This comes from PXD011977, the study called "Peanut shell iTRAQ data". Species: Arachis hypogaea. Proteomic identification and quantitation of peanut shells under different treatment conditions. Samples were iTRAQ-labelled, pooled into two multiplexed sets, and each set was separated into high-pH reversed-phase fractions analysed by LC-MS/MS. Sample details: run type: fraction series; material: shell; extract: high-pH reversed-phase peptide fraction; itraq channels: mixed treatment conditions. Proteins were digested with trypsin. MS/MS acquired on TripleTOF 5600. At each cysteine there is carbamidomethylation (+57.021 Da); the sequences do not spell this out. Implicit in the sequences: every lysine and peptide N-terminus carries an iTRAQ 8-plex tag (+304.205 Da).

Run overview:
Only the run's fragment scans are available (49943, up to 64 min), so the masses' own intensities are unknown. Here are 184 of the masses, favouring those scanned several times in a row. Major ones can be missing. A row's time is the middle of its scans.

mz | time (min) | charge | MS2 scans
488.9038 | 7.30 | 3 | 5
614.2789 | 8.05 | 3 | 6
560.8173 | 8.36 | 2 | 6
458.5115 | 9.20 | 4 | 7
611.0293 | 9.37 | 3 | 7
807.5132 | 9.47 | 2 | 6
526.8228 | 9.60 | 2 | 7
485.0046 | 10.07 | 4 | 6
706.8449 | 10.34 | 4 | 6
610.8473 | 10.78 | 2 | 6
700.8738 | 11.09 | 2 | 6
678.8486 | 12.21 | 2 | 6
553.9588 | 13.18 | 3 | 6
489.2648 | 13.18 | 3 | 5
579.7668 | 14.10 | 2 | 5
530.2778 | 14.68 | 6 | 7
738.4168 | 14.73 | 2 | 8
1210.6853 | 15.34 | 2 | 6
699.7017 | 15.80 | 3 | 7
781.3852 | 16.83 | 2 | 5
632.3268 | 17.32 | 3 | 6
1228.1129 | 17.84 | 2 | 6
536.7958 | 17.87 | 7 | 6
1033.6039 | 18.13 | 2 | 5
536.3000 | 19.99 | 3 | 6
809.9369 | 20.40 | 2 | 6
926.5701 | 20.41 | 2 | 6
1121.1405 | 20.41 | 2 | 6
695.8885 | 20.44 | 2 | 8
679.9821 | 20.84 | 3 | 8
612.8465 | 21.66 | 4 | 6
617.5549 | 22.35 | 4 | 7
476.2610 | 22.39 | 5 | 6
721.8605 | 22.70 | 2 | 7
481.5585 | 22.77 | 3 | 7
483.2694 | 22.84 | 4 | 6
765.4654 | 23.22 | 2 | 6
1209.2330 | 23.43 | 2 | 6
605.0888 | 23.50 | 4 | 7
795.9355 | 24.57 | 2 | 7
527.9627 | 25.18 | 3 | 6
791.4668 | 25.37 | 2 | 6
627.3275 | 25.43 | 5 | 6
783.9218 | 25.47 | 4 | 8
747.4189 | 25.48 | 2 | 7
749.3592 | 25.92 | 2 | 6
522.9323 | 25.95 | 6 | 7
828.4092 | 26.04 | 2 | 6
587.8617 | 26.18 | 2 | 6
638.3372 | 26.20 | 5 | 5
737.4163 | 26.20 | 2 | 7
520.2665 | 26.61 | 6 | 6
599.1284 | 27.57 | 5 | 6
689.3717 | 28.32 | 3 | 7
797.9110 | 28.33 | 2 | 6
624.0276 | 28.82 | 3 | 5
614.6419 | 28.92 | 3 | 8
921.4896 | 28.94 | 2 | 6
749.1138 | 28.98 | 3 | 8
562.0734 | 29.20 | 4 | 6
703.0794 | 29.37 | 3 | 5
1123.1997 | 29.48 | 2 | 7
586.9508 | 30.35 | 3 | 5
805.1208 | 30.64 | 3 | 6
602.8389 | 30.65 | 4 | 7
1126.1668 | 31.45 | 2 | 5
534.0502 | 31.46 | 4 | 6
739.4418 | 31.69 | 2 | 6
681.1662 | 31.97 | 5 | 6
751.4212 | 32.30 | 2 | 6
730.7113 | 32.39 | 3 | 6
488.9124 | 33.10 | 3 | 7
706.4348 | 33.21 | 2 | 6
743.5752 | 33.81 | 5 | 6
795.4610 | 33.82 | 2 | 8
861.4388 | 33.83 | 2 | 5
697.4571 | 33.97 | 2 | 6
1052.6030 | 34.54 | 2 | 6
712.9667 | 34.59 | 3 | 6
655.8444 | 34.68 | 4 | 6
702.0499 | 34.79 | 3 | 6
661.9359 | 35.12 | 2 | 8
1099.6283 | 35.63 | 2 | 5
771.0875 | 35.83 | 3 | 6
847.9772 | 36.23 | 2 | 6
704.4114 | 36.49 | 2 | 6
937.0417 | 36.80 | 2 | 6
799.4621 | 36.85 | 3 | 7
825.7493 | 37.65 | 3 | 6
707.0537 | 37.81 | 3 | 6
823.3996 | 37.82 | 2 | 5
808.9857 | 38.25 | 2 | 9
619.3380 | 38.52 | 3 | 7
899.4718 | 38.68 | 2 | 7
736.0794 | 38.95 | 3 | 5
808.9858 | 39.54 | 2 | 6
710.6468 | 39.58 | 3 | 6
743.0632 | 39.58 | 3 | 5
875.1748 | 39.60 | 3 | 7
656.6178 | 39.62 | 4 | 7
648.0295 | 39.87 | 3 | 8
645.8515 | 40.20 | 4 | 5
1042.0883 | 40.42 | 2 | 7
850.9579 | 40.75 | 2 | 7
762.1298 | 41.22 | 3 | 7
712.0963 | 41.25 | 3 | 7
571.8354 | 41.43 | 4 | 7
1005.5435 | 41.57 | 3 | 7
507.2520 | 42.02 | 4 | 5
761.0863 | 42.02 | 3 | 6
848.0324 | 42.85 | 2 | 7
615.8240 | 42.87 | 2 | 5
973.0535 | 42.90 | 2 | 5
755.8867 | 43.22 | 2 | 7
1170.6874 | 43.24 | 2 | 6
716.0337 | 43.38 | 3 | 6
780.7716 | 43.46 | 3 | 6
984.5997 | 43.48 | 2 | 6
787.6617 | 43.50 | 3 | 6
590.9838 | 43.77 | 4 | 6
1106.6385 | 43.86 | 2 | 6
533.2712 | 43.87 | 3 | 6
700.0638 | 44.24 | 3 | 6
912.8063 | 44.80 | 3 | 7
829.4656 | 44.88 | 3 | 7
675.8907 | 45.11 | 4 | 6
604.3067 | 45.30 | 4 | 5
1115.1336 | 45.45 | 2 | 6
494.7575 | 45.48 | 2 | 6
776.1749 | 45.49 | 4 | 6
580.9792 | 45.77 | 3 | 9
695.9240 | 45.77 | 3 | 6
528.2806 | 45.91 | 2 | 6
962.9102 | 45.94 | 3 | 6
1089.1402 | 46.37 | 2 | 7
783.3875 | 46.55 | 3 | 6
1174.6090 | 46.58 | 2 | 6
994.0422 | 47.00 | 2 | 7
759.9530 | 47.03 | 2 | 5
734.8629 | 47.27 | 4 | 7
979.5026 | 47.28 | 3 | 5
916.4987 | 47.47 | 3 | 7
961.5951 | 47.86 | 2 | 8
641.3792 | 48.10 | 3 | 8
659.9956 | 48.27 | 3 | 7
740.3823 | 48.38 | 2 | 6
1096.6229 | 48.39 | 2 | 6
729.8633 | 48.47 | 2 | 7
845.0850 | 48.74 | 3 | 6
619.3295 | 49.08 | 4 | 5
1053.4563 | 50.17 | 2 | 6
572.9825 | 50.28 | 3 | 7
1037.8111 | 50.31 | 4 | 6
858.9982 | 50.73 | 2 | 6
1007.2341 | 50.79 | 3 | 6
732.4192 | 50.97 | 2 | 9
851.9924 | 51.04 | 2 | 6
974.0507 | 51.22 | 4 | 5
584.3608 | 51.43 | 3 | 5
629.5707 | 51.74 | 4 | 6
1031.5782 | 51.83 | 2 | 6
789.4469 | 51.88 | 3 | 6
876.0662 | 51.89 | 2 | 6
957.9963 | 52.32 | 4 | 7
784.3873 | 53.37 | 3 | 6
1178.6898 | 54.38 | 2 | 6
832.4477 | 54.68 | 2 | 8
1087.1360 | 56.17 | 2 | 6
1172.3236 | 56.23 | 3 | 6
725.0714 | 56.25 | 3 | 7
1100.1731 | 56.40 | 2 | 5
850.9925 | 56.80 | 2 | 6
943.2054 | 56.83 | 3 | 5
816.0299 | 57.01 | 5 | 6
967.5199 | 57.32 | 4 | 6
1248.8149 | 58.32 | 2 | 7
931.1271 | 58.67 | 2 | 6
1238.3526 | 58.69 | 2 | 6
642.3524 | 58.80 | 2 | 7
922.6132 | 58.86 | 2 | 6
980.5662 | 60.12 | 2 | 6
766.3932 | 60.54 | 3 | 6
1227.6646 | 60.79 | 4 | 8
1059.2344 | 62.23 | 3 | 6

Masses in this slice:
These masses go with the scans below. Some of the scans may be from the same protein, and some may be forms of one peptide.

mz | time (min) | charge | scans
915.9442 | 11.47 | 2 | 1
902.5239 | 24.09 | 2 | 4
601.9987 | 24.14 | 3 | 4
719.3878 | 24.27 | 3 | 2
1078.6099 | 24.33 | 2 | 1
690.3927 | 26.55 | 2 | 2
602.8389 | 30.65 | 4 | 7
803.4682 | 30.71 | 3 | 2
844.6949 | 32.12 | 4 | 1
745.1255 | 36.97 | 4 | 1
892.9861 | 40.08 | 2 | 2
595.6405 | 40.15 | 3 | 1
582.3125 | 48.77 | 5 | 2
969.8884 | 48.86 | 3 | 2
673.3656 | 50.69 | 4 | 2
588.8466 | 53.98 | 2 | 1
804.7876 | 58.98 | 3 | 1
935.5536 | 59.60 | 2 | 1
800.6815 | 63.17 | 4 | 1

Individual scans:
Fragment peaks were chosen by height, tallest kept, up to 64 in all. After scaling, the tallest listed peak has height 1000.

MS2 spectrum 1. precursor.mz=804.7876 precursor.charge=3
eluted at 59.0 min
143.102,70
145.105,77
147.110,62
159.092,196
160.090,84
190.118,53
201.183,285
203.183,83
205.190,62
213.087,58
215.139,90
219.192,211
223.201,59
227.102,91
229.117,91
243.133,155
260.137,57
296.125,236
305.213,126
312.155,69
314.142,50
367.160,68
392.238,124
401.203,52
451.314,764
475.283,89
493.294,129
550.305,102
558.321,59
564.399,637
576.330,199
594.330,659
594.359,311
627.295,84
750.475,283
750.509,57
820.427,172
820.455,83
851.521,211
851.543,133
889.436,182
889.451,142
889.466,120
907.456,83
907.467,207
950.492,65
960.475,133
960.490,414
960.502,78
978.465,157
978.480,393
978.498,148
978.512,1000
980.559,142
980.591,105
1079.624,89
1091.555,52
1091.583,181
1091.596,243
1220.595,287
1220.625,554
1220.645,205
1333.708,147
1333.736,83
Assignment: STTPESAIEIVETWLK
Reliability: 0.99
Could also be: none
From: Cupin type-2 domain-containing protein (Ahy_A06g027487, A0A445CNY5)
Assigned peaks: imm W = 159.092, IE-CO internal = 215.139, PE internal = 227.102, VE internal = 229.117, IE internal = 243.133, intact tag = 305.213, b1 = 392.238, ESAI internal = 401.203, y1 = 451.314, b2-H2O = 475.283, b2 = 493.294, y2 = 564.399, b3-H2O = 576.330, b3 = 594.330, PESAIE internal = 627.295, y3 = 750.475, b5 = 820.427, y4 = 851.521, b6-H2O = 889.451, b6 = 907.467, b7-H2O = 960.490, b7 = 978.498, y5 = 980.559, y6 = 1079.624, b8 = 1091.583, b9 = 1220.625, b10 = 1333.708

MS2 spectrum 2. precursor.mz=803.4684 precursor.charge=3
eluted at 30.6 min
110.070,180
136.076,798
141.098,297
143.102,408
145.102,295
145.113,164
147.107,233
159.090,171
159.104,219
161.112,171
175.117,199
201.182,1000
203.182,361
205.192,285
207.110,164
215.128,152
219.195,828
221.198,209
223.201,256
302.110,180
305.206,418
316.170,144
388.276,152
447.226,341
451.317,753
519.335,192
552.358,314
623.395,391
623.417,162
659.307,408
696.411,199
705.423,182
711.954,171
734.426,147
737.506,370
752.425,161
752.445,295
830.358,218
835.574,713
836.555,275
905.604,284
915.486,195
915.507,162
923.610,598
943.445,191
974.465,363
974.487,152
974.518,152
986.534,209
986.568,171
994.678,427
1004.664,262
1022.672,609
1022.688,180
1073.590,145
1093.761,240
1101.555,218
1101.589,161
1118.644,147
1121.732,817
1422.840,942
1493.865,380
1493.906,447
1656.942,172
Assignment: KVSVVWDAYEATK
Reliability: 0.99
Could also be: none
From: UDP-glucose 6-dehydrogenase (Ahy_A04g017558, A0A445DBF2)
Assigned peaks: imm Y = 136.076, imm W = 159.090, y1 = 451.317, y2 = 552.358, y3 = 623.395, y4-H2O = 734.426, b1 = 737.506, y4 = 752.445, b3-H2O = 905.604, y5 = 915.507, b3 = 923.610, y6 = 986.534, a4 = 994.678, b4-H2O = 1004.664, b4 = 1022.688, y7 = 1101.589, b5 = 1121.732, b7 = 1422.840, b8 = 1493.906, b9 = 1656.942

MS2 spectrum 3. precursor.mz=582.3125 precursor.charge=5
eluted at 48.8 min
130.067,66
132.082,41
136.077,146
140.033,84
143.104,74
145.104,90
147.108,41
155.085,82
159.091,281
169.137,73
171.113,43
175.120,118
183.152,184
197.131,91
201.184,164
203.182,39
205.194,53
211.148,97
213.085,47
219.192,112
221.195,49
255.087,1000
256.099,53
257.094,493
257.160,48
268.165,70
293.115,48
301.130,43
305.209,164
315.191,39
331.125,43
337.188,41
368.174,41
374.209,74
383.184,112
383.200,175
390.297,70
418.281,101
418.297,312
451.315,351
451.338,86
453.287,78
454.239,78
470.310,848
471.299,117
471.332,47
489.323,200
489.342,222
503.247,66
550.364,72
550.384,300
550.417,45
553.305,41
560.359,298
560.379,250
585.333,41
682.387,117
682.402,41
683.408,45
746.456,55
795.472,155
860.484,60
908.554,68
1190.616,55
Assignment: IAAWNSDQLPIYEPGLDAVVK
Reliability: 0.90
Could also be: none
From: UDP-glucose 6-dehydrogenase (Ahy_A04g017558, A0A445DBF2)
Assigned peaks: imm Y = 136.077, imm W = 159.091, PGL internal = 268.165, SDQ internal = 331.125, PIY internal = 374.209, a1 = 390.297, b1 = 418.297, y1 = 451.315, b2-H2O = 471.332, b2 = 489.342, y2 = 550.384, b3 = 560.379, b4 = 746.456, b5 = 860.484, b8 = 1190.616

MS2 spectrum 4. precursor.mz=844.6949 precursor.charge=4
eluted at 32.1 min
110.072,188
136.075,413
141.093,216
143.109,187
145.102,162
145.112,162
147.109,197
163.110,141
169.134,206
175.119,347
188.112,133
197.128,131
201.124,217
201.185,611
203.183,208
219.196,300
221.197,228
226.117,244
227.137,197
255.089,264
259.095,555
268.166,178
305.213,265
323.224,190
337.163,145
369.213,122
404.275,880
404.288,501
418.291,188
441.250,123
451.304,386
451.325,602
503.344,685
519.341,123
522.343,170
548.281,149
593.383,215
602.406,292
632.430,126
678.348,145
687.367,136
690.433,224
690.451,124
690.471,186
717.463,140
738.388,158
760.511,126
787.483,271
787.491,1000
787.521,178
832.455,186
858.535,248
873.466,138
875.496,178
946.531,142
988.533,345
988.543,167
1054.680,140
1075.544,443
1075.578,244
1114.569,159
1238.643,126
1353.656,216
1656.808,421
Assignment: VVVDDNEYDIGDLSEEPQPVAPPAAK
Reliability: 0.90
Could also be: none
From: Eukaryotic translation initiation factor 5B (Ahy_A09g041678, A0A445BDH9)
Assigned peaks: imm Y = 136.075, PVA internal = 268.166, intact tag = 305.213, b1 = 404.275, y1 = 451.325, b2 = 503.344, y3 = 593.383, y4 = 690.451, y5 = 787.491, y6 = 858.535, b6 = 946.531, b7 = 1075.544, b8 = 1238.643, b9 = 1353.656

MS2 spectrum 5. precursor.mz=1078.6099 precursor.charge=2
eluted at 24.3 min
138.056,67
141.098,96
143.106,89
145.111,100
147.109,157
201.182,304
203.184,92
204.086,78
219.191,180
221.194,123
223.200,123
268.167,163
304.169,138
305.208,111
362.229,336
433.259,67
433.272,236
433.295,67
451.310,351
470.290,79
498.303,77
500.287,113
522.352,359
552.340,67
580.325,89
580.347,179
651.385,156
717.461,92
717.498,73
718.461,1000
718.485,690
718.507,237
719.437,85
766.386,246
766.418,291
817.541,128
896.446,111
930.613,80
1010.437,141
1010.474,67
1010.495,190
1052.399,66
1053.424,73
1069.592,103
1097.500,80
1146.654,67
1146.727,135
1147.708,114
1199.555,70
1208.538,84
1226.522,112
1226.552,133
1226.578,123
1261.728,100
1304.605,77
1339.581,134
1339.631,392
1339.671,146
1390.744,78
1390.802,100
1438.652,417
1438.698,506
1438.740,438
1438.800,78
Assignment: GAFADEDSELVPVAK
Reliability: 0.99
Could also be: none
From: Eukaryotic translation initiation factor 5B (Ahy_A09g041678, A0A445BDH9)
Assigned peaks: PVA internal = 268.167, b1 = 362.229, b2 = 433.272, y1 = 451.310, y2 = 522.352, a3 = 552.340, b3 = 580.347, b4 = 651.385, y4 = 718.485, b5 = 766.418, y5 = 817.541, y6 = 930.613, b7 = 1010.474, parent-H2O^2+ = 1069.592, b8 = 1097.500, b9-H2O = 1208.538, b9 = 1226.552, y9 = 1261.728, b10 = 1339.631, b11 = 1438.698

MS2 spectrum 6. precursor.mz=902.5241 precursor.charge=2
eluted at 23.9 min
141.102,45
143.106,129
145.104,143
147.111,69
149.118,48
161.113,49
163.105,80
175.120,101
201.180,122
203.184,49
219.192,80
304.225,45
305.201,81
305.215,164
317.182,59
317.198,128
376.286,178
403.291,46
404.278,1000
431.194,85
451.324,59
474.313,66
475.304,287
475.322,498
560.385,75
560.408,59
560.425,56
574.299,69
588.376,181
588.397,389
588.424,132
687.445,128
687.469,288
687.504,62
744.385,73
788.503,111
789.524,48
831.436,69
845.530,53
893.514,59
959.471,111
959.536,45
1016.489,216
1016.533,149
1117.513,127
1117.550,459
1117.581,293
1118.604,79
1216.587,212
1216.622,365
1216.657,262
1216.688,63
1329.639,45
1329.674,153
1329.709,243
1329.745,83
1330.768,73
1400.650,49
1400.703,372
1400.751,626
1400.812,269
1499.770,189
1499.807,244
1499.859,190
Assignment: VAIVTGGASGIGAEAAR
Reliability: 0.99
Could also be: none
From: Chorismate synthase (Ahy_B06g080762, A0A444YJ24)
Assigned peaks: y1 = 175.120, y3 = 317.198, a1 = 376.286, b1 = 404.278, b2 = 475.322, a3 = 560.408, y6 = 574.299, b3 = 588.397, b4 = 687.469, b5 = 788.503, y9 = 831.436, b6 = 845.530, parent-H2O^2+ = 893.514, y11 = 959.471, y13 = 1117.550, y14 = 1216.622, y15 = 1329.709, y16 = 1400.751

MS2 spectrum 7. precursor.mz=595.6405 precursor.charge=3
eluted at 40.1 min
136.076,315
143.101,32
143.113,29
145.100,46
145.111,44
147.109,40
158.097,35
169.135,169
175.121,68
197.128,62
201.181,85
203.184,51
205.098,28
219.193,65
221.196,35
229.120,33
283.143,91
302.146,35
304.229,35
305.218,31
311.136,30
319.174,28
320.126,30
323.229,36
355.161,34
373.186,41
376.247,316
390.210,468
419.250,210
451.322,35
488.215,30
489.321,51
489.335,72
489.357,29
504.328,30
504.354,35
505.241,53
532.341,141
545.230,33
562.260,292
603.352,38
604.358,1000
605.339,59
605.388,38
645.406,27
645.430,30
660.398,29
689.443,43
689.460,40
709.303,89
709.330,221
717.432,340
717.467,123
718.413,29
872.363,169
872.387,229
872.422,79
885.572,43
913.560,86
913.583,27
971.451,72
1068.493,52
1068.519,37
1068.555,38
Assignment: ALDLPVYFGDAGSR
Reliability: 0.99
Could also be: none
From: RCK N-terminal domain-containing protein (Ahy_A08g037452, A0A445BQU0)
Assigned peaks: imm Y = 136.076, PV-CO internal = 169.135, y1 = 175.121, PV internal = 197.128, FG internal = 205.098, LD internal = 229.120, y3-NH3 = 302.146, y3 = 319.174, FGD internal = 320.126, y7^2+ = 355.161, y4-NH3 = 373.186, b1 = 376.247, y4 = 390.210, y5-NH3 = 488.215, b2 = 489.335, y5 = 505.241, y6-NH3 = 545.230, y6 = 562.260, b3 = 604.358, y7 = 709.330, b4 = 717.432, y8 = 872.387, a6 = 885.572, b6 = 913.560, y9 = 971.451, y10 = 1068.519

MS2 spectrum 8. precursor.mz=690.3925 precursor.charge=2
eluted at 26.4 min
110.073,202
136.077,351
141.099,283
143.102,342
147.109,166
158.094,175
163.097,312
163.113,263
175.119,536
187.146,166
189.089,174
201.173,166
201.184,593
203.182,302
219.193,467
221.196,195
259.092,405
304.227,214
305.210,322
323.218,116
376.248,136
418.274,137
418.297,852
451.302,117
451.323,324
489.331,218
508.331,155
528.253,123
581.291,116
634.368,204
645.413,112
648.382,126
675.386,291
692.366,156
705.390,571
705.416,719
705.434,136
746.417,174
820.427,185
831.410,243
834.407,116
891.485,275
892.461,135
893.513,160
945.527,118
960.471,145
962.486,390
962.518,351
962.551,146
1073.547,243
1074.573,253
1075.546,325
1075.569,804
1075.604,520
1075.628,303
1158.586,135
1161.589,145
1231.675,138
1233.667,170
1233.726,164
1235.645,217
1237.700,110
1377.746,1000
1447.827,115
Assignment: LAAN(deam)AFLAQR
Reliability: 0.98
Could also be: none
From: UDP-glucose 6-dehydrogenase (Ahy_A04g017558, A0A445DBF2)
Assigned peaks: y1-NH3 = 158.094, y1 = 175.119, b1 = 418.297, b2 = 489.331, y5 = 634.368, b4 = 675.386, y6 = 705.416, y7 = 820.427, y8 = 891.485, b6 = 893.513, y9 = 962.518

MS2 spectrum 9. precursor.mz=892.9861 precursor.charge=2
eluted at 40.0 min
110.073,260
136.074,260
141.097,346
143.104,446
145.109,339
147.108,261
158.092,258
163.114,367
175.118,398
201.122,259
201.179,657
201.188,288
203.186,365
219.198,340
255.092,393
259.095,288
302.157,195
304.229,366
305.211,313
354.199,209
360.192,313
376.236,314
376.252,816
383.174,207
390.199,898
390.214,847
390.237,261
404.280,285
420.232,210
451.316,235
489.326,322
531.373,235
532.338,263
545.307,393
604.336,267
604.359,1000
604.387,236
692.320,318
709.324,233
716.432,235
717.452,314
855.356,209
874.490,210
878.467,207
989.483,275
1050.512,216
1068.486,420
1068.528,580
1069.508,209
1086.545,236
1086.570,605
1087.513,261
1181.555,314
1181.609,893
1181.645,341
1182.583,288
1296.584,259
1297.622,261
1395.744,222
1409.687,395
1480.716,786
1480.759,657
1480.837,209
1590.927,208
The same neutral mass as scan 7, at another charge and at about the same time. The peaks in common include that scan's b1, b2, b3, y1, y4, y7 and y10.
Assignment: ALDLPVYFGDAGSR
Reliability: 0.99
Could also be: none
From: RCK N-terminal domain-containing protein (Ahy_A08g037452, A0A445BQU0)
Assigned peaks: imm Y = 136.074, y1-NH3 = 158.092, y1 = 175.118, intact tag = 305.211, PVY internal = 360.192, b1 = 376.252, y4 = 390.214, b2 = 489.326, b3 = 604.359, y7 = 709.324, b4 = 717.452, y8-NH3 = 855.356, y10-H2O = 1050.512, y10 = 1068.528, y11 = 1181.609, b10 = 1395.744, y13 = 1409.687

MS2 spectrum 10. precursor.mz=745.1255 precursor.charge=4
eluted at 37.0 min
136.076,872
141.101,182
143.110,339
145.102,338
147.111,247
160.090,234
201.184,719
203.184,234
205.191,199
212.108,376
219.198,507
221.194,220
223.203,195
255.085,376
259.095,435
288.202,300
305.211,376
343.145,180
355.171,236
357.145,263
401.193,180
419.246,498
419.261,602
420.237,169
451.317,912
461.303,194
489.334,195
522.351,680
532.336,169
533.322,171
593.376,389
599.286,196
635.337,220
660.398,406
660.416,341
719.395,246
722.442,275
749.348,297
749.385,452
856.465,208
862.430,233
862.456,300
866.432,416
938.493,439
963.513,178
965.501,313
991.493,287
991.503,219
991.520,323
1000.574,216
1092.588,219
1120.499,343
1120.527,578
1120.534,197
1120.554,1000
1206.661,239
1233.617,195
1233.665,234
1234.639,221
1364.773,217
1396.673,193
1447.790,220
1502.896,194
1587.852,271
Assignment: SQN(deam)NLEELYLMNDGISEEAAK
Reliability: 0.65
Could also be: SQNN(deam)LEELYLMNDGISEEAAK (confidence 0.15); SQ(deam)NNLEELYLMNDGISEEAAK (confidence 0.15)
From: WPP domain-containing protein (Ahy_B02g059146, A0A445AG80)
Assigned peaks (best match): imm Y = 136.076, intact tag = 305.211, y1 = 451.317, y2 = 522.351, b3 = 635.337, y4 = 722.442, b4 = 749.385, b5 = 862.456, y6 = 938.493, b6 = 991.503, b7 = 1120.534, b8 = 1233.617, b9 = 1396.673

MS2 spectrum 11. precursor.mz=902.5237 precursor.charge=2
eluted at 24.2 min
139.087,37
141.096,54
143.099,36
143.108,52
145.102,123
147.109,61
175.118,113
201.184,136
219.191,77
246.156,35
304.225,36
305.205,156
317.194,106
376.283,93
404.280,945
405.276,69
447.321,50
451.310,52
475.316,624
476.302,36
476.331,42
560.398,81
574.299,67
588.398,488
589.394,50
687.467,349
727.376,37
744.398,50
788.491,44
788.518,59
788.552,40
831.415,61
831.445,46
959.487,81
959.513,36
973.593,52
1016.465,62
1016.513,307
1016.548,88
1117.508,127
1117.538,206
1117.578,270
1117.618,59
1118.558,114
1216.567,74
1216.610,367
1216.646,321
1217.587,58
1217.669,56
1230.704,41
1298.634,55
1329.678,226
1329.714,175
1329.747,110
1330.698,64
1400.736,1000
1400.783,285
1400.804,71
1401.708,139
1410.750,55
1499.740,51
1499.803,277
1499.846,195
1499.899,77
Same precursor as scan 6 and at about the same time. Recurring here: that scan's y1, y3, y6, y9, y11, y14, y15 and y16.
Assignment: VAIVTGGASGIGAEAAR
Reliability: 0.99
Could also be: none
From: Chorismate synthase (Ahy_B06g080762, A0A444YJ24)
Assigned peaks: y1 = 175.118, y2 = 246.156, y3 = 317.194, a1 = 376.283, b1 = 404.280, a2 = 447.321, b2 = 475.316, a3 = 560.398, y6 = 574.299, b3 = 588.398, b4 = 687.467, y8-NH3 = 727.376, y8 = 744.398, b5 = 788.518, y9 = 831.445, y11 = 959.487, b8 = 973.593, y12 = 1016.513, y13 = 1117.578, y14 = 1216.646, y15 = 1329.714, y16 = 1400.736

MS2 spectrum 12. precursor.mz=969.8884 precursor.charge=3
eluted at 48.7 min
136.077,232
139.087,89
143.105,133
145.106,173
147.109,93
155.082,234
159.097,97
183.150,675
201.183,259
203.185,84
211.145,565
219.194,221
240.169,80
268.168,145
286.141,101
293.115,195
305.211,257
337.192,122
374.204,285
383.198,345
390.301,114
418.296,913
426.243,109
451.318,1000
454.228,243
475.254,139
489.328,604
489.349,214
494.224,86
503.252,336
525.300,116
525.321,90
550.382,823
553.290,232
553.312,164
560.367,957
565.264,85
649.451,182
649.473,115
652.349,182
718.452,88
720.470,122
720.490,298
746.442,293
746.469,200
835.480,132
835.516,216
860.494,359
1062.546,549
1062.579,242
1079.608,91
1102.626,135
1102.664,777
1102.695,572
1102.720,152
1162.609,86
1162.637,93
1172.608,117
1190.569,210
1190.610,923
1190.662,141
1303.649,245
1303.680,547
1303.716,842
The same neutral mass as scan 3, at another charge and at about the same time. The peaks in common include that scan's b1, b3, b4, b5, b8, y1 and y2.
Assignment: IAAWNSDQLPIYEPGLDAVVK
Reliability: 0.99
Could also be: none
From: UDP-glucose 6-dehydrogenase (Ahy_A04g017558, A0A445DBF2)
Assigned peaks: imm Y = 136.077, PG internal = 155.082, GLD internal = 286.141, intact tag = 305.211, PIY internal = 374.204, a1 = 390.301, b1 = 418.296, y1 = 451.318, DQLP internal = 454.228, b2 = 489.328, y2 = 550.382, b3 = 560.367, y3 = 649.451, a4 = 718.452, y4 = 720.490, b4 = 746.442, y5 = 835.516, b5 = 860.494, b7 = 1062.546, y8 = 1102.664, a8 = 1162.609, b8-H2O = 1172.608, b8 = 1190.610, b9 = 1303.680

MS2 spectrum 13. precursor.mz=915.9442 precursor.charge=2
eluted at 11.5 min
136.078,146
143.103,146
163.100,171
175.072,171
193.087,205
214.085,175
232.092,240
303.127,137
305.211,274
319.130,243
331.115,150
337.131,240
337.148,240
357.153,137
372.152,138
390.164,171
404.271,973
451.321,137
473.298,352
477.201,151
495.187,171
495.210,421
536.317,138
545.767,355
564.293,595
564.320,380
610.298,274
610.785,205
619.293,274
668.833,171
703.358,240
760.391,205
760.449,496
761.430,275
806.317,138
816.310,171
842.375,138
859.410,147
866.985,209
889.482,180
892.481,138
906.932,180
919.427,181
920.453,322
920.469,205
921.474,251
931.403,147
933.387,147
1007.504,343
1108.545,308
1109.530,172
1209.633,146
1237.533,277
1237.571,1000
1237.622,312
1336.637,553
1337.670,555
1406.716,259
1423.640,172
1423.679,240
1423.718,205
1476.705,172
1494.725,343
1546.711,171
Assignment: VCPVCSTEVSASGSS
Reliability: 0.99
Could also be: none
From: E3 ubiquitin ligase BIG BROTHER-related (DS421_19g670270, A0A6B9VE88)
Assigned peaks: y2-H2O = 175.072, y3-H2O = 232.092, intact tag = 305.211, y4-H2O = 319.130, y4 = 337.131, y5-H2O = 390.164, y6-H2O = 477.201, y6 = 495.210, a2 = 536.317, b2 = 564.320, parent-H2O^2+ = 906.932, b5 = 920.469, b6 = 1007.504, b7 = 1108.545, b8 = 1237.571, b9 = 1336.637, b10 = 1423.679, b11-H2O = 1476.705, b11 = 1494.725

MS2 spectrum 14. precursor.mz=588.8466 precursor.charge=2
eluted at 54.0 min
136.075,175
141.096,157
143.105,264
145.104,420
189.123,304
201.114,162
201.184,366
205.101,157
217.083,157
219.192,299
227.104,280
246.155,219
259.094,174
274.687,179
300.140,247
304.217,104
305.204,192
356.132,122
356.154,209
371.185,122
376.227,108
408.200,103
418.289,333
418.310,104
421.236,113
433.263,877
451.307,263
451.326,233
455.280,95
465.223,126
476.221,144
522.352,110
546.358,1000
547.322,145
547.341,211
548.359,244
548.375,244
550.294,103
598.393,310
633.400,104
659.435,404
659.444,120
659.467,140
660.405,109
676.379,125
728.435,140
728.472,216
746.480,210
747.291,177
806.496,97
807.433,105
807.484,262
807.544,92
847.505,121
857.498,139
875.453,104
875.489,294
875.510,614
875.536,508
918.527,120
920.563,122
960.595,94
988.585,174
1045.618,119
Assignment: QLLSELGL
Reliability: 0.99
Could also be: none
From: ATP phosphoribosyltransferase (Ahy_A04g021397, A0A445DK65)
Assigned peaks: y2 = 189.123, b1 = 433.263, b2 = 546.358, b3 = 659.444, b4-H2O = 728.472, b4 = 746.480, b5-H2O = 857.498, b5 = 875.510, b6 = 988.585, b7 = 1045.618

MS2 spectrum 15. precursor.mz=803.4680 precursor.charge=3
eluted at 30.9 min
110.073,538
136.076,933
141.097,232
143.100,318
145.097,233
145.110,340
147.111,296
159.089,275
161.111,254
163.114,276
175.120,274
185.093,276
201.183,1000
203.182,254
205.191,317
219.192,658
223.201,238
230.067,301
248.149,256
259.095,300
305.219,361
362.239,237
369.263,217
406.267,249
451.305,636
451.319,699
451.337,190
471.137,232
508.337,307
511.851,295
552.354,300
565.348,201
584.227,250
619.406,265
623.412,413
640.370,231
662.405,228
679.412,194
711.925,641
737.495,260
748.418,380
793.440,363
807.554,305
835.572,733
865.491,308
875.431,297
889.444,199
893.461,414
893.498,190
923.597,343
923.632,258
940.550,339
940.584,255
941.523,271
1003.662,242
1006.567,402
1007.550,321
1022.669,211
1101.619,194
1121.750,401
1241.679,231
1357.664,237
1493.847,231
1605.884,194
The same precursor as scan 2 and at about the same time. Recurring here: that scan's b3, b4, b5 and y1.
Assignment: KVSVVWDAYEATK
Reliability: 0.99
Could also be: none
From: UDP-glucose 6-dehydrogenase (Ahy_A04g017558, A0A445DBF2)
Assigned peaks: imm Y = 136.076, imm W = 159.089, b1^2+ = 369.263, y1 = 451.319, b4^2+ = 511.851, y3 = 623.412, b7^2+ = 711.925, b10^2+ = 893.498, b3 = 923.597, b4 = 1022.669, b5 = 1121.750

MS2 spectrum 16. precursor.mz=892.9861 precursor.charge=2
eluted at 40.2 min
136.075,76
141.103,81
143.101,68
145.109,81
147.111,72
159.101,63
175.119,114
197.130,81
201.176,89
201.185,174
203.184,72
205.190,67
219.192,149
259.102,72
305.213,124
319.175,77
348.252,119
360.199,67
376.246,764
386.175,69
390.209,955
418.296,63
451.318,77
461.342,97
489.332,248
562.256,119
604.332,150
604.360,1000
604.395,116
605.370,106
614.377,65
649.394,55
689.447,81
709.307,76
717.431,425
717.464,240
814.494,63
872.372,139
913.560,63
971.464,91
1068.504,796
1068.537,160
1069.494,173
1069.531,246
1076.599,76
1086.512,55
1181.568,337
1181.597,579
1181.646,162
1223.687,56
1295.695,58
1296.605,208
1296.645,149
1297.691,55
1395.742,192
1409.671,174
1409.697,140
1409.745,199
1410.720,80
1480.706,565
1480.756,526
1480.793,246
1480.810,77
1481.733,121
Same precursor as scan 9 and at about the same time. The peaks in common include scan 9's b2, b3, b10, y1, y4, y10, y11 and y13.
Assignment: ALDLPVYFGDAGSR
Reliability: 0.99
Could also be: none
From: RCK N-terminal domain-containing protein (Ahy_A08g037452, A0A445BQU0)
Assigned peaks: imm Y = 136.075, y1 = 175.119, intact tag = 305.213, y3 = 319.175, a1 = 348.252, b1 = 376.246, y4 = 390.209, a2 = 461.342, b2 = 489.332, y6 = 562.256, b3 = 604.360, a4 = 689.447, b4 = 717.431, b5 = 814.494, b6 = 913.560, y9 = 971.464, y10 = 1068.504, y11 = 1181.597, b8 = 1223.687, y12 = 1296.605, b10 = 1395.742, y13 = 1409.697

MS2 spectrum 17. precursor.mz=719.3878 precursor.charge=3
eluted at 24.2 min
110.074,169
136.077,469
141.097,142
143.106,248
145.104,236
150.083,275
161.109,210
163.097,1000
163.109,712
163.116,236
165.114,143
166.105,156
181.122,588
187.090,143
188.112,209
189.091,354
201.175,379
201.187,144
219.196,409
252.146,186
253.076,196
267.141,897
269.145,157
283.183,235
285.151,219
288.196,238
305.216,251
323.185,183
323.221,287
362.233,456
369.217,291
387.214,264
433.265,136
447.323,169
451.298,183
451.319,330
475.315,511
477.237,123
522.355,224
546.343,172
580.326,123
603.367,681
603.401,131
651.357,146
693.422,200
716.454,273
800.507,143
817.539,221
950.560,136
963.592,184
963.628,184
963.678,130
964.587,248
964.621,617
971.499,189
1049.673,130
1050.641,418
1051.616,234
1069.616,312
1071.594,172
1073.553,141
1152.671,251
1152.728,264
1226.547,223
Same neutral mass as scan 5, at another charge and at about the same time. Recurring here: that scan's b1, b2, b9, y1, y2 and y5.
Assignment: GAFADEDSELVPVAK
Reliability: 0.90
Could also be: none
From: Eukaryotic translation initiation factor 5B (Ahy_A09g041678, A0A445BDH9)
Assigned peaks: b1 = 362.233, b2 = 433.265, y1 = 451.319, y2 = 522.355, y5-NH3 = 800.507, y5 = 817.539, b9 = 1226.547

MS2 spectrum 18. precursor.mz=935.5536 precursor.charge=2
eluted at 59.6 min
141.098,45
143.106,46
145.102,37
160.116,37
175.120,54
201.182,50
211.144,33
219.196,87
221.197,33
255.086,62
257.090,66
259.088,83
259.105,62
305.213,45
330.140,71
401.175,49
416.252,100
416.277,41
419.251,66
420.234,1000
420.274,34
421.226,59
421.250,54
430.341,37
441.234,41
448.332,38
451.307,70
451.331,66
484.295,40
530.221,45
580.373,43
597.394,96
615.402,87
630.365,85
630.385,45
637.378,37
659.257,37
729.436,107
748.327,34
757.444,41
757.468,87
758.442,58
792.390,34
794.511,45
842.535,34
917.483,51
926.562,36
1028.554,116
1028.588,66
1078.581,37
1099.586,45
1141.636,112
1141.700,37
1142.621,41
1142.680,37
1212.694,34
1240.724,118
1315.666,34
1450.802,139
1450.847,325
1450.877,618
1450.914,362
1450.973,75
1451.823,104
Assignment: DPIVLGVDVLEGIAR
Reliability: 0.99
Could also be: none
From: Eukaryotic translation initiation factor 5B (Ahy_A09g041678, A0A445BDH9)
Assigned peaks: y1 = 175.120, intact tag = 305.213, b1 = 420.234, b3 = 630.385, b4 = 729.436, y7 = 757.468, b5 = 842.535, parent-H2O^2+ = 926.562, y10 = 1028.588, y11 = 1141.636, b9 = 1212.694, y12 = 1240.724, y14 = 1450.877

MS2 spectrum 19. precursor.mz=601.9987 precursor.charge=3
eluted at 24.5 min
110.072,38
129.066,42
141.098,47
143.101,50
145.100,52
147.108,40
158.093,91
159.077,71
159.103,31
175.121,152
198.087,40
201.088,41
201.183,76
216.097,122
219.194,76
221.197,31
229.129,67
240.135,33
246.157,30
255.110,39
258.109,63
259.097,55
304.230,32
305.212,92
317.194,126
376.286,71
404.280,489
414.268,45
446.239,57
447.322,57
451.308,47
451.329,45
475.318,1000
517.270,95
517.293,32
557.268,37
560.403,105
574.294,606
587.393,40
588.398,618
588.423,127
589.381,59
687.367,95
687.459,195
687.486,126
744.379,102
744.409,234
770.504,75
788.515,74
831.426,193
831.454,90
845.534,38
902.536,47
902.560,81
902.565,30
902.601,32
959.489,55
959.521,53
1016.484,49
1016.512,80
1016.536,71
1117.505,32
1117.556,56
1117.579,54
Same neutral mass as scan 11, in a different charge state and at about the same time. Shared peaks include scan 11's y2, y3, y6, y8, y9, y11, y12 and y13.
Assignment: VAIVTGGASGIGAEAAR
Reliability: 0.99
Could also be: none
From: Chorismate synthase (Ahy_B06g080762, A0A444YJ24)
Assigned peaks: GA internal = 129.066, y1-NH3 = 158.093, TG internal = 159.077, y3^2+ = 159.103, y1 = 175.121, TGG-H2O internal = 198.087, AE internal = 201.088, TGG internal = 216.097, y2-NH3 = 229.129, y2 = 246.157, GAE internal = 258.109, intact tag = 305.212, y3 = 317.194, a1 = 376.286, b1 = 404.280, y4 = 446.239, a2 = 447.322, b2 = 475.318, y5 = 517.270, y6-NH3 = 557.268, a3 = 560.403, y6 = 574.294, b3 = 588.398, y7 = 687.367, b4 = 687.459, y8 = 744.409, b5-H2O = 770.504, b5 = 788.515, y9 = 831.426, b6 = 845.534, b7 = 902.560, y11 = 959.489, y12 = 1016.512, y13 = 1117.556

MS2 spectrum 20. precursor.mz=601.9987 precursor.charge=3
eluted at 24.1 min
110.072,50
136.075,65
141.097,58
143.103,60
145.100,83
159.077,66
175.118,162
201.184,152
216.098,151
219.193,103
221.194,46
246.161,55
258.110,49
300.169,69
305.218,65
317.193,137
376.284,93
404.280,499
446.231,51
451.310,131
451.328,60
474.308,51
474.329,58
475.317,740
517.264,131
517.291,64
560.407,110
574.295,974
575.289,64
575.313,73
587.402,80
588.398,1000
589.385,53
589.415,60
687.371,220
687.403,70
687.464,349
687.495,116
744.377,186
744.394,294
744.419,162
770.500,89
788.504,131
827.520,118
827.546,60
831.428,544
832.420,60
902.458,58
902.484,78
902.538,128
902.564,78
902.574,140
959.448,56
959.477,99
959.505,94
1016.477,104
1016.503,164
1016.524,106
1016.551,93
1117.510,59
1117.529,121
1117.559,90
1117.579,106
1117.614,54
The same precursor as scan 19 and at about the same time. Recurring here: scan 19's y5, y6, y7, y8, y9, y11, y12 and y13.
Assignment: VAIVTGGASGIGAEAAR
Reliability: 0.99
Could also be: none
From: Chorismate synthase (Ahy_B06g080762, A0A444YJ24)
Assigned peaks: TG internal = 159.077, y1 = 175.118, TGG internal = 216.098, y2 = 246.161, y3-NH3 = 300.169, y3 = 317.193, a1 = 376.284, b1 = 404.280, y4 = 446.231, b2 = 475.317, y5 = 517.264, a3 = 560.407, y6 = 574.295, b3 = 588.398, y7 = 687.371, b4 = 687.464, y8 = 744.394, b5-H2O = 770.500, b5 = 788.504, b6-H2O = 827.520, y9 = 831.428, y10 = 902.458, b7 = 902.564, y11 = 959.477, y12 = 1016.503, y13 = 1117.559

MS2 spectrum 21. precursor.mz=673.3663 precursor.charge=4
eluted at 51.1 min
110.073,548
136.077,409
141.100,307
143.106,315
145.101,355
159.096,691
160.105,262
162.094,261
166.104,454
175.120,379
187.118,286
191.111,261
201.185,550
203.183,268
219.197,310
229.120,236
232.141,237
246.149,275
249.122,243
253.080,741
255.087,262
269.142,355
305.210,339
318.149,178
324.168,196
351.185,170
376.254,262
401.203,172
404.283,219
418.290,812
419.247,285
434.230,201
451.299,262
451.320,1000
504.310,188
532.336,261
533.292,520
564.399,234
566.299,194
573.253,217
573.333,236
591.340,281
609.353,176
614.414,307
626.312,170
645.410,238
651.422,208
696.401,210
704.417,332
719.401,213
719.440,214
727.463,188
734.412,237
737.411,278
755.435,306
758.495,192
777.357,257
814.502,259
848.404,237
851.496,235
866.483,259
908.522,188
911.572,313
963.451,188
Assignment: AGASLFGIADLNM(ox)LSEESLK
Reliability: 0.90
Could also be: none
From: Peptidase S9 prolyl oligopeptidase catalytic domain-containing protein (Ahy_B01g052352, A0A445AP73)
Assigned peaks: b1 = 376.254, y1 = 451.320, b3 = 504.310, y2 = 564.399, b4-H2O = 573.333, b4 = 591.340, y3 = 651.422, b5 = 704.417, b6 = 851.496, b7 = 908.522

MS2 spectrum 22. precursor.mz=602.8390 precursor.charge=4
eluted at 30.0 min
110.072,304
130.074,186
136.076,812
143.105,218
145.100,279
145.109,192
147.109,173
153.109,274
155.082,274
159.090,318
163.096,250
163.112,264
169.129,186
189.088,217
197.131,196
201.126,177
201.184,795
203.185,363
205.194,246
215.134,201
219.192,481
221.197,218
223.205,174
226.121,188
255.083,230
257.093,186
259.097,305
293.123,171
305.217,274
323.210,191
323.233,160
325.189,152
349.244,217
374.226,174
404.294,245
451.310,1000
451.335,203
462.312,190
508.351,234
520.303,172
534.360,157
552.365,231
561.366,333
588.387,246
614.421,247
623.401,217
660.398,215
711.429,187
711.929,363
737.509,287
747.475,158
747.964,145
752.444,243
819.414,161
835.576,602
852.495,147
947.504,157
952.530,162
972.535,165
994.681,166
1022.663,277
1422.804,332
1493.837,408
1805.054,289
The same neutral mass as scan 15, at another charge. Shared peaks include scan 15's b4, b7^2+, y1 and y3.
Assignment: KVSVVWDAYEATK
Reliability: 0.99
Could also be: none
From: UDP-glucose 6-dehydrogenase (Ahy_A04g017558, A0A445DBF2)
Assigned peaks: imm Y = 136.076, imm W = 159.090, y1 = 451.310, b3^2+ = 462.312, y2-H2O = 534.360, y2 = 552.365, y3 = 623.401, b7^2+ = 711.929, b1 = 737.509, y4 = 752.444, a4 = 994.681, b4 = 1022.663

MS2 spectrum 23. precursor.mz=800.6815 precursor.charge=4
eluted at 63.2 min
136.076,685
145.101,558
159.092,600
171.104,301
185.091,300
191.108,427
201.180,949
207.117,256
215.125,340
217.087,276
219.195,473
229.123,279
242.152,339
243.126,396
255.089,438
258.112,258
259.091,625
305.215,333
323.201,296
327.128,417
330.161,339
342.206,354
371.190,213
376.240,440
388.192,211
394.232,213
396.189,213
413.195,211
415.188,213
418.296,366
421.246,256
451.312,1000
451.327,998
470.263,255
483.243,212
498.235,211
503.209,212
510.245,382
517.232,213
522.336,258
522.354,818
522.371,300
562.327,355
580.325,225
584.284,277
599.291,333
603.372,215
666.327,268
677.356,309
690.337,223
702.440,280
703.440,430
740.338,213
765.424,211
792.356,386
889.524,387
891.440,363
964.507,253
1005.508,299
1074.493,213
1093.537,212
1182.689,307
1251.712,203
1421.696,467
Assignment: AWN(deam)DVNSTLDIIQEIVGEEFVAK
Reliability: 0.80
Could also be: something unlisted (confidence 0.20)
From: RCK N-terminal domain-containing protein (Ahy_A08g037452, A0A445BQU0), if the peptide is right
Assigned peaks: imm W = 159.092, intact tag = 305.215, IQE internal = 371.190, y4-NH3^2+ = 376.240, y1 = 451.312, DIIQ internal = 470.263, y2 = 522.354, b2 = 562.327, b3 = 677.356, b5 = 891.440, b6 = 1005.508, y8 = 1182.689, b10 = 1421.696

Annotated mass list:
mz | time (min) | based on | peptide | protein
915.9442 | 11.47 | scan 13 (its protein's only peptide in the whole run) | VCPVCSTEVSASGSS | E3 ubiquitin ligase BIG BROTHER-related (A0A6B9VE88) (rests on one peptide)
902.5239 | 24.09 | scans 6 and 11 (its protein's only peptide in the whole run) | VAIVTGGASGIGAEAAR | Chorismate synthase (A0A444YJ24) (rests on one peptide)
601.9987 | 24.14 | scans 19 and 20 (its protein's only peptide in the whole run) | VAIVTGGASGIGAEAAR | Chorismate synthase (A0A444YJ24) (rests on one peptide)
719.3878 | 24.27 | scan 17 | GAFADEDSELVPVAK | Eukaryotic translation initiation factor 5B (A0A445BDH9)
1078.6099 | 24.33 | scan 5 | GAFADEDSELVPVAK | Eukaryotic translation initiation factor 5B (A0A445BDH9)
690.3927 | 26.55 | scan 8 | LAAN(deam)AFLAQR | UDP-glucose 6-dehydrogenase (A0A445DBF2)
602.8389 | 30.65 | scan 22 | KVSVVWDAYEATK | UDP-glucose 6-dehydrogenase (A0A445DBF2)
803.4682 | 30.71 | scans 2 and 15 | KVSVVWDAYEATK | UDP-glucose 6-dehydrogenase (A0A445DBF2)
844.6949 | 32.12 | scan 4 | VVVDDNEYDIGDLSEEPQPVAPPAAK | Eukaryotic translation initiation factor 5B (A0A445BDH9)
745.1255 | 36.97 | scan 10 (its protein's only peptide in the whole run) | SQN(deam)NLEELYLMNDGISEEAAK (site uncertain) | WPP domain-containing protein (A0A445AG80) (rests on one peptide)
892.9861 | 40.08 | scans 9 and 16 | ALDLPVYFGDAGSR | RCK N-terminal domain-containing protein (A0A445BQU0)
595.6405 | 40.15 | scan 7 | ALDLPVYFGDAGSR | RCK N-terminal domain-containing protein (A0A445BQU0)
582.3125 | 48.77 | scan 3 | IAAWNSDQLPIYEPGLDAVVK | UDP-glucose 6-dehydrogenase (A0A445DBF2)
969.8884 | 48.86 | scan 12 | IAAWNSDQLPIYEPGLDAVVK | UDP-glucose 6-dehydrogenase (A0A445DBF2)
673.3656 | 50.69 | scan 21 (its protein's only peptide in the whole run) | AGASLFGIADLNM(ox)LSEESLK | Peptidase S9 prolyl oligopeptidase catalytic domain-containing protein (A0A445AP73) (rests on one peptide)
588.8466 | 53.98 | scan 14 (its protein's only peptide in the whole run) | QLLSELGL | ATP phosphoribosyltransferase (A0A445DK65) (rests on one peptide)
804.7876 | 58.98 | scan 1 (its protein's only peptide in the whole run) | STTPESAIEIVETWLK | Cupin type-2 domain-containing protein (A0A445CNY5) (rests on one peptide)
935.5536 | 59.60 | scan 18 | DPIVLGVDVLEGIAR | Eukaryotic translation initiation factor 5B (A0A445BDH9)
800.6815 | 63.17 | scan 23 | AWN(deam)DVNSTLDIIQEIVGEEFVAK (uncertain) | RCK N-terminal domain-containing protein (A0A445BQU0), if the peptide is right

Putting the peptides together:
- Scans 2, 3, 8, 12, 15 and 22: 3 peptides of UDP-glucose 6-dehydrogenase (Ahy_A04g017558, A0A445DBF2). These scans cover residues 49-69, 227-236 and 409-421 of its 491 residues.
- Scans 4, 5, 17 and 18: 3 peptides of Eukaryotic translation initiation factor 5B (Ahy_A09g041678, A0A445BDH9). These scans cover residues 28-53, 725-739 and 1289-1303 of its 1404 residues.